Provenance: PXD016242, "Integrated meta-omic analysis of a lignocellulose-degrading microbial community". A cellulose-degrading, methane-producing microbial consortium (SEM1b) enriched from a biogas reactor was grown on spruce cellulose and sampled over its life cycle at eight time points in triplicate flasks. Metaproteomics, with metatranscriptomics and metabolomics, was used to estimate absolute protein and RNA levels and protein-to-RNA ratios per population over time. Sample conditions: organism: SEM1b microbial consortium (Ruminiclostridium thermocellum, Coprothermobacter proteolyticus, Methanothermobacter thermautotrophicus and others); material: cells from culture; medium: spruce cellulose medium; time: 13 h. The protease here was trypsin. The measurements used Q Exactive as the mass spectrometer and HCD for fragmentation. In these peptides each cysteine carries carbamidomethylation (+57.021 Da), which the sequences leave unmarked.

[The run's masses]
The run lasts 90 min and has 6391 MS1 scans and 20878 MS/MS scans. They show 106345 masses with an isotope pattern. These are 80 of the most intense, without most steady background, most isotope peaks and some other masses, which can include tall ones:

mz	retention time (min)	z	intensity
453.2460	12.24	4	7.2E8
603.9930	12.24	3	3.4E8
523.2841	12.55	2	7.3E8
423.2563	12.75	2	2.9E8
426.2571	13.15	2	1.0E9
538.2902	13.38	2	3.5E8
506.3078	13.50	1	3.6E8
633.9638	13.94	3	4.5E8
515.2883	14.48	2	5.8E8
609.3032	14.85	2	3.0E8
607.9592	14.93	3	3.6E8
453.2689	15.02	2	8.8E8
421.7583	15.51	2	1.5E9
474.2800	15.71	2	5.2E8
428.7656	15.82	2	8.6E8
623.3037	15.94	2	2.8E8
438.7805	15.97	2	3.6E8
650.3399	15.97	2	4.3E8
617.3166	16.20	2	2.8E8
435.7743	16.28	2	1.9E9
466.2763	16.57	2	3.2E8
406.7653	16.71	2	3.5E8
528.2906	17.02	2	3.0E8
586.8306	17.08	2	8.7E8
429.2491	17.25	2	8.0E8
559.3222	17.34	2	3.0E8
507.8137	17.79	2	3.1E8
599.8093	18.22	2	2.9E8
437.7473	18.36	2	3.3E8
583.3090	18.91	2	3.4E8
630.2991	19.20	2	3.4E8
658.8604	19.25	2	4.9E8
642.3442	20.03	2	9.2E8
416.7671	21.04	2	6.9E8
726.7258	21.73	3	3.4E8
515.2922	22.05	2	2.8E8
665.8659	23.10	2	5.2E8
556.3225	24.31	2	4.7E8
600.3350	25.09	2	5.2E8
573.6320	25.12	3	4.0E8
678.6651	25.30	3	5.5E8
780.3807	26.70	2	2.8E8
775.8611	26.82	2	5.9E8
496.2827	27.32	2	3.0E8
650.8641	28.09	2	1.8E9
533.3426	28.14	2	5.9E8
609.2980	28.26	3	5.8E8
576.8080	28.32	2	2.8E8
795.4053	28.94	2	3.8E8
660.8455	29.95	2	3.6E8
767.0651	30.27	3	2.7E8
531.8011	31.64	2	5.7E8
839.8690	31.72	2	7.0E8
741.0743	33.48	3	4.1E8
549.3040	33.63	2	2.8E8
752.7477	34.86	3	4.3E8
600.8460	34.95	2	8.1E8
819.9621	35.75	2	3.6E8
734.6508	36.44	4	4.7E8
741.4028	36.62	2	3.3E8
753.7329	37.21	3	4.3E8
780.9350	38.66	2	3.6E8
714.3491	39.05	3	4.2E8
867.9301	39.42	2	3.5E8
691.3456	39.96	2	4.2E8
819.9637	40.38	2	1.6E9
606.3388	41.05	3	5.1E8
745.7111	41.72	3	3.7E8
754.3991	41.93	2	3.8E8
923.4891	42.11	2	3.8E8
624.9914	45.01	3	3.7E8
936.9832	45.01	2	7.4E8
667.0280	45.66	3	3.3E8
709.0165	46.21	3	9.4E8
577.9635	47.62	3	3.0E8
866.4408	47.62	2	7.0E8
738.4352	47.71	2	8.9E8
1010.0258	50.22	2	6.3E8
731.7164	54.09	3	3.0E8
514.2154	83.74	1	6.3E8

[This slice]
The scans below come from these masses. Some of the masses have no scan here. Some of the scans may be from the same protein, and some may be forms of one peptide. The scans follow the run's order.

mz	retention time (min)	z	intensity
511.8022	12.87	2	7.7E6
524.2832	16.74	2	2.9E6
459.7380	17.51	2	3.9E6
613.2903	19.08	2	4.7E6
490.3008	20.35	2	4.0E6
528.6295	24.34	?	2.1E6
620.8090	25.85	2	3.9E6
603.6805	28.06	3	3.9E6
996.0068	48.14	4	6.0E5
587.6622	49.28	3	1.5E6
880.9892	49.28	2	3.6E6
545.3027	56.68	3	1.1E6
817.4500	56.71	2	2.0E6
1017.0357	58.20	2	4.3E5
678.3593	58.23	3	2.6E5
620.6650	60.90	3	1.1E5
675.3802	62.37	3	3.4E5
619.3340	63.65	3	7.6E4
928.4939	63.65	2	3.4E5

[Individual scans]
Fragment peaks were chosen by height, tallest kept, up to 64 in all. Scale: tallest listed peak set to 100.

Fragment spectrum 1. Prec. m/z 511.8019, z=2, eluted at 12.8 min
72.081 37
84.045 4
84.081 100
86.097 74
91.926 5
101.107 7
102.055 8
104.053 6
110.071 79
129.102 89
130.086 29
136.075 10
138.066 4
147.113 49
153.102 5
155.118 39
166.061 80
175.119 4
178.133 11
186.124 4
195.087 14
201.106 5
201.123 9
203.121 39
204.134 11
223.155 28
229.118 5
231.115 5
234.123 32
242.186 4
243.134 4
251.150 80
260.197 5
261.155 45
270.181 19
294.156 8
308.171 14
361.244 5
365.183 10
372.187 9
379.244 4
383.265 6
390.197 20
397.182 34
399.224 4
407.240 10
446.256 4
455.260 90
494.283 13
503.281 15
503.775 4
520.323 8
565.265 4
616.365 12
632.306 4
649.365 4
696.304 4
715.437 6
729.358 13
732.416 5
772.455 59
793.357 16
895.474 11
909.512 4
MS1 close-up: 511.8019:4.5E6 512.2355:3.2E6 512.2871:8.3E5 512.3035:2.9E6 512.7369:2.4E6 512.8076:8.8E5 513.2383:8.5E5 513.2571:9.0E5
Matched peaks:
ion	m/z
immonium V	72.081
immonium E-H2O	84.045
immonium K-NH3	84.081
immonium L/I	86.097
immonium K	101.107
immonium E	102.055
immonium H	110.071
y1-H2O	129.102
y1-NH3	130.086
y1	147.113
y2-H2O	186.124
internal-HG	195.087
y2	204.134
a2	223.155
internal-IE	243.134
b2	251.150
y3	261.155
internal-GVI	270.181
internal-HGV	294.156
b3	308.171
y4-H2O	372.187
a4	379.244
internal-GVII	383.265
y4	390.197
b4	407.240
y9-H2O^2	446.256
y9^2	455.260
y5	503.281
b5	520.323
y6	616.365
y7	715.437
y8	772.455
y9	909.512
Possible identities:
#1 IHGVIIEGGK (near certain)
From: Peptidase M20 domain-containing protein 2 (SAMN05660923_00269, A0A1H2R1H6, Tepidimicrobium xylanilyticum)

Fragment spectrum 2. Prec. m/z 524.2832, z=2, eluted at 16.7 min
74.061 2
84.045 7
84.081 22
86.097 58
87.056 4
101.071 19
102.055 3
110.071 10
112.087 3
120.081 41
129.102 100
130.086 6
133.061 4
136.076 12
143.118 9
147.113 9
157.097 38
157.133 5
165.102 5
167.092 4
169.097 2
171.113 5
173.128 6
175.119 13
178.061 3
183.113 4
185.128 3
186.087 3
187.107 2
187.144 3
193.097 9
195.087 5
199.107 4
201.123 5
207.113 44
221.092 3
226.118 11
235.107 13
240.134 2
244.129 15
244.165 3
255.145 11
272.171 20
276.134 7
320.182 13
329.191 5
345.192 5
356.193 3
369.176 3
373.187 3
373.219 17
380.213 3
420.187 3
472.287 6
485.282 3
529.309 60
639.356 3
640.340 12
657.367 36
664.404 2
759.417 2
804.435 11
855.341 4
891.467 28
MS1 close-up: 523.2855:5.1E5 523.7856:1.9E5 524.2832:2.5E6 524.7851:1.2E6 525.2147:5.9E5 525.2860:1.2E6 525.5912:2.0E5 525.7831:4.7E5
Matched peaks:
ion	m/z
immonium T	74.061
immonium Q-NH3	84.045
immonium Q	101.071
immonium R-NH3	112.087
immonium F	120.081
a2	129.102
b2	157.097
internal-VS-H2O	169.097
internal-TP-CO	171.113
internal-VT-CO	173.128
y1	175.119
internal-VT-H2O	183.113
internal-QG	186.087
internal-VS	187.107
internal-TP	199.107
internal-VT	201.123
internal-SF-CO	207.113
b3-H2O	226.118
internal-SF	235.107
b3	244.129
y2-NH3	255.145
y2	272.171
internal-FQ	276.134
y6-H2O^2	320.182
y6^2	329.191
y3-NH3	356.193
b4-H2O	373.187
y3	373.219
internal-SFQG	420.187
y4	472.287
y5	529.309
y6-H2O	639.356
y6-NH3	640.340
y6	657.367
y7	804.435
y8	891.467
Possible identities:
#1 GVSFQGVTPR (near certain)
From: YbbR family protein (Cthe_1165, A3DEL8, Acetivibrio thermocellus)

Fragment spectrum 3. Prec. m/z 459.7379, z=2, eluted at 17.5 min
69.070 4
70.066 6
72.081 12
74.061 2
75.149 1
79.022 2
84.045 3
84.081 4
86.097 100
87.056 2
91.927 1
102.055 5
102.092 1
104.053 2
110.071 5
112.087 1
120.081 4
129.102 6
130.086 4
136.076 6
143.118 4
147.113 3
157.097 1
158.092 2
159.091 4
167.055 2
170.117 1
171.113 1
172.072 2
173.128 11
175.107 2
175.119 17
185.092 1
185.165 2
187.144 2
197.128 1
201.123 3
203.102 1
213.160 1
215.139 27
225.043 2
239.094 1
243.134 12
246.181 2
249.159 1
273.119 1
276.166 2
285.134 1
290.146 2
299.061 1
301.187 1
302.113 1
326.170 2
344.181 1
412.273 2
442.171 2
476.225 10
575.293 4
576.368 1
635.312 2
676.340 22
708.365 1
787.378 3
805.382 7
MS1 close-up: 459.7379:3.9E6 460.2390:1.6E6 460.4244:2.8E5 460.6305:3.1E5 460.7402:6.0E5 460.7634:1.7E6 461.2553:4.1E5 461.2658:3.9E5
Matched peaks:
ion	m/z
immonium V	72.081
immonium T	74.061
immonium E-H2O	84.045
immonium L/I	86.097
immonium E	102.055
immonium R-NH3	112.087
y1-NH3	158.092
immonium W	159.091
internal-TV-CO	173.128
y1	175.119
internal-TV	201.123
a2	215.139
b2	243.134
y2-NH3	273.119
y2	290.146
internal-WD	302.113
b3-H2O	326.170
b3	344.181
y3	476.225
y4	575.293
y5	676.340
y6-H2O	787.378
y6	805.382
Possible identities:
#1 IETVWDR (near certain)
From: Carbon monoxide dehydrogenase (cooS, K7S4Q3, Tepidanaerobacter acetatoxydans)

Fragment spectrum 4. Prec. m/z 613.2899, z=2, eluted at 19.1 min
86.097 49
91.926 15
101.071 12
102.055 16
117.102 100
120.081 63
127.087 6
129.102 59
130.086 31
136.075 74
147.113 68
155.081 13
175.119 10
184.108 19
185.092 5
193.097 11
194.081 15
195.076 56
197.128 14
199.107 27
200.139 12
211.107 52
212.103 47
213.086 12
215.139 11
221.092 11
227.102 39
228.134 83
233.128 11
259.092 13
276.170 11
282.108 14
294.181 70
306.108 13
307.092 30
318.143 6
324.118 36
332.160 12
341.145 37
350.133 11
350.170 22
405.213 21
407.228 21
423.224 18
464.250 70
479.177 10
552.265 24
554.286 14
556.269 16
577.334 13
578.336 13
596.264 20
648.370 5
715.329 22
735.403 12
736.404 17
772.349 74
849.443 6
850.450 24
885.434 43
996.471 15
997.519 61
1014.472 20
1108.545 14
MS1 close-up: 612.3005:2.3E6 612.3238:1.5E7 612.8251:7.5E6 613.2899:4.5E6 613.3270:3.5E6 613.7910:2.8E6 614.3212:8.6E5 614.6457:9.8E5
Matched peaks:
ion	m/z
immonium L/I	86.097
immonium E	102.055
immonium F	120.081
y1-H2O	129.102
y1-NH3	130.086
immonium Y	136.075
y1	147.113
a2	184.108
internal-GY-CO	193.097
b2-NH3	195.076
internal-PE-CO	199.107
b2	212.103
internal-GY	221.092
internal-PE	227.102
internal-EE	259.092
y2-H2O	276.170
y2	294.181
b3-NH3	324.118
b3	341.145
internal-GYE	350.133
y3-H2O	405.213
y3	423.224
internal-GYEE	479.177
y4	552.265
y9^2	556.269
y5	715.329
y6	772.349
y7	885.434
y8-H2O	996.471
y8	1014.472
Possible identities:
#1 NPELGYEEFK (near certain)
From: Peptidase M20 domain-containing protein 2 (SAMN05660923_00269, A0A1H2R1H6, Tepidimicrobium xylanilyticum)

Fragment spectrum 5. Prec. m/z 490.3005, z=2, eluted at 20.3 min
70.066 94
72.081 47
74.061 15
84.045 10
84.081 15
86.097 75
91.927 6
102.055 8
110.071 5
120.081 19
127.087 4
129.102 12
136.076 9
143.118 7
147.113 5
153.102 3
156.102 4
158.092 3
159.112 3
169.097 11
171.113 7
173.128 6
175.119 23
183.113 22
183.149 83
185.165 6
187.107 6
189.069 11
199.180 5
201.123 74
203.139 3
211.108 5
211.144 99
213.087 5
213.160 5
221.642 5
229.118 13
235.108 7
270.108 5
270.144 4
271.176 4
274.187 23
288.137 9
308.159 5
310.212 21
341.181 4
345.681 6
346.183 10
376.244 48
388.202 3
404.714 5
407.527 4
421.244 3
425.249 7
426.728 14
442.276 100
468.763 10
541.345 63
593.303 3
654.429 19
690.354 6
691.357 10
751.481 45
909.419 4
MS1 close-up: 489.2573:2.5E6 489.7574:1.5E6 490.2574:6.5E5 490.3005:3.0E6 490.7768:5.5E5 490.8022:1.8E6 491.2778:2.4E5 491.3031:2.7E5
Matched peaks:
ion	m/z
immonium P	70.066
immonium V	72.081
immonium E-H2O	84.045
immonium L/I	86.097
a1	102.055
internal-AV-CO	143.118
y1-NH3	158.092
internal-PA	169.097
internal-AV	171.113
y1	175.119
internal-PI-CO	183.149
internal-IV-CO	185.165
a2	201.123
b2-H2O	211.108
internal-PI	211.144
internal-IV	213.160
y4^2	221.642
b2	229.118
y5^2	271.176
y2	274.187
b3-H2O	308.159
internal-VPI	310.212
y7^2	376.244
b4-H2O	421.244
y4-NH3	425.249
y4	442.276
y5	541.345
y6	654.429
y7	751.481
Possible identities:
#1 EVPIVPAVR (near certain)
From: YbbR family protein (Cthe_1165, A3DEL8, Acetivibrio thermocellus)

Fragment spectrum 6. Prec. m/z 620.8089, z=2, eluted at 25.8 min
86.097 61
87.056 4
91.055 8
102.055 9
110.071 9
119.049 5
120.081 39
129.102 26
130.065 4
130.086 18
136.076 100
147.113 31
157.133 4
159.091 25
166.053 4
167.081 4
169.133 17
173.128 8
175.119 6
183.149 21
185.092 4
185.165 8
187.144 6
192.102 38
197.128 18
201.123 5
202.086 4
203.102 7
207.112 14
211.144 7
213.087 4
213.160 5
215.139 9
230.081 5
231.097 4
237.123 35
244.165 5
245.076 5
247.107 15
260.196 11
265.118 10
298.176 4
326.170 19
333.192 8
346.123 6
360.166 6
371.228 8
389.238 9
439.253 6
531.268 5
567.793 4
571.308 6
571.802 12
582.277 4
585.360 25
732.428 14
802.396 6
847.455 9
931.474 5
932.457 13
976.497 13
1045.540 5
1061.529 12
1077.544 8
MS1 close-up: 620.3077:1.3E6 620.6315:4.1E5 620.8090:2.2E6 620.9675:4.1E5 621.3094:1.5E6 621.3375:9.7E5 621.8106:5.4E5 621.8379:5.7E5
Matched peaks:
ion	m/z
immonium L/I	86.097
immonium E	102.055
immonium F	120.081
y1-H2O	129.102
y1-NH3	130.086
immonium Y	136.076
y1	147.113
internal-PV-CO	169.133
internal-PV	197.128
internal-TE-CO	203.102
internal-TE-H2O	213.087
internal-TE	231.097
a2	237.123
internal-ED	245.076
b2-H2O	247.107
y2	260.196
b2	265.118
internal-PVE	326.170
internal-TED	346.123
y3-H2O	371.228
y3	389.238
internal-PVEL	439.253
y5	585.360
y6	732.428
y7	847.455
y8	976.497
y9	1077.544
Possible identities:
#1 YTEDFPVELK (near certain)
From: 4Fe-4S binding protein (HA285_02875, A0A7J4MV37, Methanothermobacter thermautotrophicus)

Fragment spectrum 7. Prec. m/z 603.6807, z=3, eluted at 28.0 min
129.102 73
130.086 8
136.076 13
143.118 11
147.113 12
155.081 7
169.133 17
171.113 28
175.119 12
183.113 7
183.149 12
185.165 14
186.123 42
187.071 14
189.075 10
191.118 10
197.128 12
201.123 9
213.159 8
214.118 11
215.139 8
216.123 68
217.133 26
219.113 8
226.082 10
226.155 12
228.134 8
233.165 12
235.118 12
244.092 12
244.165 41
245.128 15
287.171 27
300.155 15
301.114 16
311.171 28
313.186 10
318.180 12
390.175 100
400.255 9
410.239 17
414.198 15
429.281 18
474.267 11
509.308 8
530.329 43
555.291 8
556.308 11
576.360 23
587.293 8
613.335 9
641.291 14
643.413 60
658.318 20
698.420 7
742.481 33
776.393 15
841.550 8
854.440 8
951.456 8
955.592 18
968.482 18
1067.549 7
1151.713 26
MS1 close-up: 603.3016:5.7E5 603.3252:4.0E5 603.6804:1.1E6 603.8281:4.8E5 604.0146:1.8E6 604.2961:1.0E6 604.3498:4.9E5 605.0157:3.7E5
Matched peaks:
ion	m/z
y1-H2O	129.102
y1-NH3	130.086
a2	143.118
y1	147.113
b2	171.113
y2-H2O	226.155
y2	244.165
internal-TGK	287.171
b3	300.155
internal-GEN	301.114
internal-PVN	311.171
internal-VNV	313.186
internal-ITGK	400.255
internal-PVNV	410.239
b4	414.198
y4	429.281
internal-PVNVV	509.308
y5	530.329
internal-PFPVN	555.291
y11^2	576.360
b6-NH3	641.291
y6	643.413
b6	658.318
y13^2	698.420
y7	742.481
y8	841.550
b8	854.440
b9-NH3	951.456
y9	955.592
b9	968.482
b10	1067.549
y11	1151.713
Possible identities:
#1 LGENPFPVNVVITGKPK (near certain)
From: YbbR family protein (Cthe_1165, A3DEL8, Acetivibrio thermocellus)

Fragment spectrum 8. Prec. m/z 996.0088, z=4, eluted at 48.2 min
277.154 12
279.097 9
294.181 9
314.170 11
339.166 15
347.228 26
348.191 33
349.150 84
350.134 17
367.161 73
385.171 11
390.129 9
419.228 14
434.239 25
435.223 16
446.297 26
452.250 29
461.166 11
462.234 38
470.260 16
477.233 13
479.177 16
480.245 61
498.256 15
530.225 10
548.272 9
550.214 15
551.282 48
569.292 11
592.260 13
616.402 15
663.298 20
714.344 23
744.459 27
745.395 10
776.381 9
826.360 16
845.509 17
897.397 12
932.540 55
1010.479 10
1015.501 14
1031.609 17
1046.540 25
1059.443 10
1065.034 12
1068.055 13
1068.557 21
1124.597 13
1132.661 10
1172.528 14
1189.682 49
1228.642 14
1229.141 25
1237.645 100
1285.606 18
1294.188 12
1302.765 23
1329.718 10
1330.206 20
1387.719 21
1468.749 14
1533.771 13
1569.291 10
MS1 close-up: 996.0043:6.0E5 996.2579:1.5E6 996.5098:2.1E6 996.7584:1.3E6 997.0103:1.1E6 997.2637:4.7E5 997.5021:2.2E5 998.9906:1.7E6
Matched peaks: no ion series assigned
Possible identities: no peptide assigned

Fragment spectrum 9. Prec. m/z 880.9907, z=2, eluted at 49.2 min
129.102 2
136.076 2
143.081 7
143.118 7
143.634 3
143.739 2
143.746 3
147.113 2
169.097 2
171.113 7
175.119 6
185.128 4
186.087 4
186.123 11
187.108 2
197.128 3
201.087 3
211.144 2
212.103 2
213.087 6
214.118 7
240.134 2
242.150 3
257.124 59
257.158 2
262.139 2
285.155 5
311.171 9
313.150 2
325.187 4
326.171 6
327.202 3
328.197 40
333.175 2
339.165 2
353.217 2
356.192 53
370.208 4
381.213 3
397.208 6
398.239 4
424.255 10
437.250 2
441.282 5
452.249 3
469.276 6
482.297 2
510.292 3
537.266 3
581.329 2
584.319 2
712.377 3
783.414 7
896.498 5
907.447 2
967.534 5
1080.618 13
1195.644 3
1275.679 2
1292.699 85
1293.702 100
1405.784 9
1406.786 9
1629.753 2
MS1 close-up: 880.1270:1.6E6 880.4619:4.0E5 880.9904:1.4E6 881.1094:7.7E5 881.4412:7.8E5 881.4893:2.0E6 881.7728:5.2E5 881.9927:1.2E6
Matched peaks:
ion	m/z
immonium Y	136.076
b2	143.081
y1	175.119
b3	257.124
y2-NH3	257.158
internal-PDL	326.171
internal-NIV	327.202
b4	370.208
internal-PDLA	397.208
internal-ANIV	398.239
internal-NIVP	424.255
y3	437.250
a5	441.282
b5-NH3	452.249
b5	469.276
internal-PDLAI	510.292
internal-PDLAIA	581.329
y4	584.319
y5	712.377
y6	783.414
y7	896.498
y8	967.534
y9	1080.618
y10	1195.644
y11-NH3	1275.679
y11	1292.699
y11 M+1	1293.702
Possible identities:
#1 AANIVPDLAIAQFYVR (near certain)
From: Peptidase M20 domain-containing protein 2 (SAMN05660923_00269, A0A1H2R1H6, Tepidimicrobium xylanilyticum)

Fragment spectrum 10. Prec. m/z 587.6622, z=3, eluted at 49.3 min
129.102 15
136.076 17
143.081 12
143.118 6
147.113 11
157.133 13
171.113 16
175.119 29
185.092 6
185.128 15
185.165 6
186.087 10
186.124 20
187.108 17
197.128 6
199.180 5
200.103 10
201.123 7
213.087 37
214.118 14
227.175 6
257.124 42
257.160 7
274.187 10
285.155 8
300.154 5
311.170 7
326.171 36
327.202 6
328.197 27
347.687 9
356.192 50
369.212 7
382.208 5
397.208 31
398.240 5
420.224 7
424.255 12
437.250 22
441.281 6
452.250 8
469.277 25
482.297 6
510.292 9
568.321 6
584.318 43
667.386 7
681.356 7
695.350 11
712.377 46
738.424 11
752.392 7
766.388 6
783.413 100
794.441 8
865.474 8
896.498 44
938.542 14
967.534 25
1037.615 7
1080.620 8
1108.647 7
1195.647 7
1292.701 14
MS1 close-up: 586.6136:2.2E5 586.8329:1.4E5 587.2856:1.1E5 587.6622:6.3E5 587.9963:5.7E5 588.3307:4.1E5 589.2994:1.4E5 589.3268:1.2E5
Same neutral mass as scan 9, in a different charge state and at about the same time. Recurring here: scan 9's y4, y5, y6, y7, y8, y9, y10 and y11.
Matched peaks:
ion	m/z
immonium Y	136.076
b2	143.081
internal-LA-CO	157.133
y1	175.119
internal-PD-CO	185.092
internal-LA	185.128
internal-AN	186.087
internal-VP	197.128
internal-AQ	200.103
internal-PD	213.087
b3	257.124
y2-NH3	257.160
y2	274.187
internal-DLA	300.154
internal-PDL	326.171
internal-NIV	327.202
internal-PDLA	397.208
internal-ANIV	398.240
y3-NH3	420.224
internal-NIVP	424.255
y3	437.250
a5	441.281
b5-NH3	452.250
b5	469.277
internal-PDLAI	510.292
y4	584.318
b7	681.356
y5-NH3	695.350
y5	712.377
y6-NH3	766.388
y6	783.413
b8	794.441
b9	865.474
y7	896.498
y8	967.534
y9	1080.620
y10	1195.647
y11	1292.701
Possible identities:
#1 AANIVPDLAIAQFYVR (near certain)
From: Peptidase M20 domain-containing protein 2 (SAMN05660923_00269, A0A1H2R1H6, Tepidimicrobium xylanilyticum)

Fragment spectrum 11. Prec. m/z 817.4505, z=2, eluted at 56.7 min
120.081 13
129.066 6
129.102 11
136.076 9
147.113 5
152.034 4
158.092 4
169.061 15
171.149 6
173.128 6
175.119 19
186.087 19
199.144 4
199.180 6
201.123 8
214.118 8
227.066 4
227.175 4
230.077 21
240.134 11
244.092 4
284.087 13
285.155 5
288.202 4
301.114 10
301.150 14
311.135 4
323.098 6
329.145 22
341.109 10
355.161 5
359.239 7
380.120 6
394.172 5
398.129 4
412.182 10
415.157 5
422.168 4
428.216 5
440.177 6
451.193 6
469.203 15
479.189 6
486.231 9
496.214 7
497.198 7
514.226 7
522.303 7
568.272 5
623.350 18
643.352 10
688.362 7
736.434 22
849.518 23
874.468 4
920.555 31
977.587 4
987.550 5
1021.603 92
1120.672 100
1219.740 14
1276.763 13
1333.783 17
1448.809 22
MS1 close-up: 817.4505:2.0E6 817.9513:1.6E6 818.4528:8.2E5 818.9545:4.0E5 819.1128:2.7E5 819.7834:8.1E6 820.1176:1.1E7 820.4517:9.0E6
Matched peaks:
ion	m/z
immonium Y	136.076
a2	158.092
b2-NH3	169.061
internal-VV-CO	171.149
internal-VT-CO	173.128
y1	175.119
b2	186.087
internal-VV	199.144
internal-LL-CO	199.180
internal-VT	201.123
internal-GGV	214.118
internal-LL	227.175
internal-DGG	230.077
internal-QD	244.092
b3-NH3	284.087
y2	288.202
b3	301.114
internal-DGGV	329.145
b4-NH3	341.109
y3	359.239
b5-NH3	398.129
b5	415.157
a6	486.231
b6-H2O	496.214
b6-NH3	497.198
b6	514.226
y4	522.303
y5	623.350
y6	736.434
y7	849.518
y8	920.555
y9	1021.603
y10	1120.672
y11	1219.740
y12	1276.763
y13	1333.783
y14	1448.809
Possible identities:
#1 GQDGGVVTALLTYALR (near certain)
From: 4Fe-4S binding protein (HA285_02875, A0A7J4MV37, Methanothermobacter thermautotrophicus)

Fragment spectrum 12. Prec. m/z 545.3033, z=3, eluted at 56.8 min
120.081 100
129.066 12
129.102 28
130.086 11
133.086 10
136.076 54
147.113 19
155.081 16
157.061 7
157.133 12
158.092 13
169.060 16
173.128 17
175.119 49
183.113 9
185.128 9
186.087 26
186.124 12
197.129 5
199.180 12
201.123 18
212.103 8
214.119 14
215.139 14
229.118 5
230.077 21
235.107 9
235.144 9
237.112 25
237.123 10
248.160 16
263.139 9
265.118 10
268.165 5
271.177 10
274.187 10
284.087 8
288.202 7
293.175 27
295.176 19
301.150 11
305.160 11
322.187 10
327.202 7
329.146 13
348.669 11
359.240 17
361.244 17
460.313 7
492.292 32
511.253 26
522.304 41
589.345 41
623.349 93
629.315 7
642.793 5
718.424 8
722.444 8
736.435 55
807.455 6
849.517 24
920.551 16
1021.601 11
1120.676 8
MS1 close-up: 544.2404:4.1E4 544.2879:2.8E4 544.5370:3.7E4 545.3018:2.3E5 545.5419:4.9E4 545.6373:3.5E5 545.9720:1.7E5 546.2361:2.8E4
Same neutral mass as scan 11, in a different charge state and at about the same time. The peaks in common include that scan's y3, y4, y5, y6, y7, y8, y9 and y10.
Matched peaks:
ion	m/z
immonium Y	136.076
a2	158.092
b2-NH3	169.060
y1	175.119
b2	186.087
internal-GGV	214.119
internal-DGG	230.077
y2-NH3	271.177
b3-NH3	284.087
y2	288.202
internal-DGGV	329.146
y3	359.240
y4	522.304
y5	623.349
y6-H2O	718.424
y6	736.435
y7	849.517
y8	920.551
y9	1021.601
y10	1120.676
Possible identities:
#1 GQDGGVVTALLTYALR (near certain)
From: 4Fe-4S binding protein (HA285_02875, A0A7J4MV37, Methanothermobacter thermautotrophicus)

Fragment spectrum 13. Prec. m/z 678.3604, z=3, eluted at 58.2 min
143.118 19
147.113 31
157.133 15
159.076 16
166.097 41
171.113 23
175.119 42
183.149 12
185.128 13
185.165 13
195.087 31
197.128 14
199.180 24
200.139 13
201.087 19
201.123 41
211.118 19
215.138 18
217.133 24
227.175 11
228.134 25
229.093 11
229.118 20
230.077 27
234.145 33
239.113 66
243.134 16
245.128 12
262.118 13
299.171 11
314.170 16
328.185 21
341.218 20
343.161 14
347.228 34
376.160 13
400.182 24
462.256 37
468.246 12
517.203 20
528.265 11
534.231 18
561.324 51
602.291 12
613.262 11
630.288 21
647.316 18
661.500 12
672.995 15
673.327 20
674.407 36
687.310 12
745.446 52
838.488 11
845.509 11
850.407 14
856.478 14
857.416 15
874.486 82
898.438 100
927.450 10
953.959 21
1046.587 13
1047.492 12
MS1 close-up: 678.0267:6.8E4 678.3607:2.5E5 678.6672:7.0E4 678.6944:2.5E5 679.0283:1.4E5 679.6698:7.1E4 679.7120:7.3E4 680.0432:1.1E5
Matched peaks:
ion	m/z
y1	147.113
b2	159.076
y2	234.145
internal-IEA	314.170
internal-IVD	328.185
internal-LND	343.161
y3	347.228
internal-FNN	376.160
internal-GLND	400.182
y4	462.256
b5-NH3	517.203
b5	534.231
y5	561.324
b6-NH3	630.288
b6	647.316
y6	674.407
b7-NH3	687.310
y7	745.446
y8-H2O	856.478
y8	874.486
Possible identities:
#1 SAFNNIGLNDIEAIVDLSK (very likely)
From: YbbR family protein (Cthe_1165, A3DEL8, Acetivibrio thermocellus)

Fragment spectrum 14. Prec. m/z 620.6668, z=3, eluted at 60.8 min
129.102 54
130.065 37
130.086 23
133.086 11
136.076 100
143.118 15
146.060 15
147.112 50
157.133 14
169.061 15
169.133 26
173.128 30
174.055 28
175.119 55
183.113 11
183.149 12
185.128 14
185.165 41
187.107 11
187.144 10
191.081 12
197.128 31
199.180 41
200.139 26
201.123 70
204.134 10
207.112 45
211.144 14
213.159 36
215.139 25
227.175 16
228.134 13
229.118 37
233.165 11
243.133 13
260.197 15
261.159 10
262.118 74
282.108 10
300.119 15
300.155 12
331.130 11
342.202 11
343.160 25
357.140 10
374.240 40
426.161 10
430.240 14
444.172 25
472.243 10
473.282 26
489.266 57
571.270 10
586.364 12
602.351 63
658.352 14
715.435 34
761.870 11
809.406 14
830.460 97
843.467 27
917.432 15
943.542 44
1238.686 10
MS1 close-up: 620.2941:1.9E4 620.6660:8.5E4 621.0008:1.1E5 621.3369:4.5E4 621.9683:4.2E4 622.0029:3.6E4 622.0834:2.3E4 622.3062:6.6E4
Matched peaks:
ion	m/z
y1-H2O	129.102
y1-NH3	130.086
y1	147.112
y2	260.197
b2	262.118
internal-PSD-H2O	282.108
internal-PSD	300.119
internal-IDL	342.202
internal-IDN	343.160
internal-GPSD	357.140
y3	374.240
y4-NH3	472.243
y4	489.266
y5	602.351
y6	715.435
y7	830.460
b9	917.432
y8	943.542
Possible identities:
#1 AW[Trp->Kynurenin]ISGPSDVIDLIDNLK (very likely)
From: YbbR family protein (Cthe_1165, A3DEL8, Acetivibrio thermocellus)

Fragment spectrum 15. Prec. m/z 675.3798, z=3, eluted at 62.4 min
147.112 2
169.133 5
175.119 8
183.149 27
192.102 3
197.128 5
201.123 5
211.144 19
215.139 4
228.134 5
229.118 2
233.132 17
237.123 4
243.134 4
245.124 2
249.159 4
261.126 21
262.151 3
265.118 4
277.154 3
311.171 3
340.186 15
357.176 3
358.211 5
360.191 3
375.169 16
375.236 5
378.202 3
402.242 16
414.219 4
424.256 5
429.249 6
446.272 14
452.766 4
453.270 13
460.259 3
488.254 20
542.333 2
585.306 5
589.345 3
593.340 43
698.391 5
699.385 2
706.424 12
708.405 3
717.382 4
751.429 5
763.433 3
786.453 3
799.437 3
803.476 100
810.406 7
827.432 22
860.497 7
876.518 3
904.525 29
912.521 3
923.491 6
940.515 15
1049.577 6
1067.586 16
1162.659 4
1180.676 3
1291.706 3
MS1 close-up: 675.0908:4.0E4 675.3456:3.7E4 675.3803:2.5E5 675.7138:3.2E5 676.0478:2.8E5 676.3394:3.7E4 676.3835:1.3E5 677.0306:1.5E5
Matched peaks: no ion series assigned
Possible identities: unknown

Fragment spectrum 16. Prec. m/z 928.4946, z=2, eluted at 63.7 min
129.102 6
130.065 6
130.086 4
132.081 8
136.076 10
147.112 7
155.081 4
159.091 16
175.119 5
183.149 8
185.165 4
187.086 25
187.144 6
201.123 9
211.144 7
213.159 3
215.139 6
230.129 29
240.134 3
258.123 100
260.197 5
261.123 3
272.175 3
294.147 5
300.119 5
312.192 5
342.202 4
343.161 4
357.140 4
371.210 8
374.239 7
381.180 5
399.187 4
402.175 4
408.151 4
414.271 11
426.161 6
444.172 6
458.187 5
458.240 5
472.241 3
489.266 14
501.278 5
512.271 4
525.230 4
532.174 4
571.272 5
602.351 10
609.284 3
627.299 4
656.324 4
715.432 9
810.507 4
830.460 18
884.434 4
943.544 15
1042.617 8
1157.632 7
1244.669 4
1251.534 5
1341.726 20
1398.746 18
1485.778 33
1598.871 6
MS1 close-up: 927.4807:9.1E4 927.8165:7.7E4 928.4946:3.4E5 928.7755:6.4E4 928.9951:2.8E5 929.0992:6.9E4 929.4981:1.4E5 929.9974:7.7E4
Relative to scan 14, the neutral mass is about 4.00 Da lighter. The peaks in common include scan 14's y1, y2, y3, y4, y5, y6, y7 and y8.
Matched peaks:
ion	m/z
y1-H2O	129.102
y1-NH3	130.086
y1	147.112
internal-GP	155.081
immonium W	159.091
internal-VI-CO	185.165
internal-IS	201.123
internal-VI	213.159
a2	230.129
b2	258.123
y2	260.197
internal-PSD	300.119
internal-IDL	342.202
internal-IDN	343.161
internal-GPSD	357.140
b3	371.210
y3	374.239
internal-PSDV	399.187
b4	458.240
y4-NH3	472.241
y4	489.266
internal-PSDVI	512.271
y5	602.351
internal-PSDVID	627.299
y6	715.432
y7	830.460
y8	943.544
y9	1042.617
y10	1157.632
y11	1244.669
y12	1341.726
y13	1398.746
y14	1485.778
y15	1598.871
Possible identities:
#1 AWISGPSDVIDLIDNLK (near certain)
From: YbbR family protein (Cthe_1165, A3DEL8, Acetivibrio thermocellus)

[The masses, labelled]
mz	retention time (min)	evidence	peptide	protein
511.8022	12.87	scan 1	IHGVIIEGGK	Peptidase M20 domain-containing protein 2 (A0A1H2R1H6)
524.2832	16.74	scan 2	GVSFQGVTPR	YbbR family protein (A3DEL8)
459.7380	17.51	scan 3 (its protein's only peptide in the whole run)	IETVWDR	cooS (rests on one peptide)
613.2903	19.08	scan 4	NPELGYEEFK	Peptidase M20 domain-containing protein 2 (A0A1H2R1H6)
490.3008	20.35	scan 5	EVPIVPAVR	YbbR family protein (A3DEL8)
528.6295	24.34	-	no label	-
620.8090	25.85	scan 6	YTEDFPVELK	4Fe-4S binding protein (A0A7J4MV37)
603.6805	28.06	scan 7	LGENPFPVNVVITGKPK	YbbR family protein (A3DEL8)
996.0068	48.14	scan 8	no label	-
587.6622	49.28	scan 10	AANIVPDLAIAQFYVR	Peptidase M20 domain-containing protein 2 (A0A1H2R1H6)
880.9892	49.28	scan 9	AANIVPDLAIAQFYVR	Peptidase M20 domain-containing protein 2 (A0A1H2R1H6)
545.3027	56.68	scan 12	GQDGGVVTALLTYALR	4Fe-4S binding protein (A0A7J4MV37)
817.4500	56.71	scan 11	GQDGGVVTALLTYALR	4Fe-4S binding protein (A0A7J4MV37)
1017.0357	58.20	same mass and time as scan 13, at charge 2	SAFNNIGLNDIEAIVDLSK	YbbR family protein (A3DEL8)
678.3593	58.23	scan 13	SAFNNIGLNDIEAIVDLSK	YbbR family protein (A3DEL8)
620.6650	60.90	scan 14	AW[Trp->Kynurenin]ISGPSDVIDLIDNLK	YbbR family protein (A3DEL8)
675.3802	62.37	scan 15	no label	-
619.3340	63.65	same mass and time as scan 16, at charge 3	AWISGPSDVIDLIDNLK	YbbR family protein (A3DEL8)
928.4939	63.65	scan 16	AWISGPSDVIDLIDNLK	YbbR family protein (A3DEL8)

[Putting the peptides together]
- Scans 1, 4, 9 and 10: 3 peptides of Peptidase M20 domain-containing protein 2 (SAMN05660923_00269, A0A1H2R1H6, Tepidimicrobium xylanilyticum). These scans cover residues 50-59 and 237-262 of its 413 residues.
- Scans 2, 5, 7, 13, 14 and 16: 5 peptides of YbbR family protein (Cthe_1165, A3DEL8, Acetivibrio thermocellus). These scans cover residues 75-93, 112-121, 130-146, 223-231 and 250-266 of its 403 residues.
- Scans 6, 11 and 12: 2 peptides of 4Fe-4S binding protein (HA285_02875, A0A7J4MV37, Methanothermobacter thermautotrophicus). These scans cover residues 23-32 and 287-302 of its 352 residues.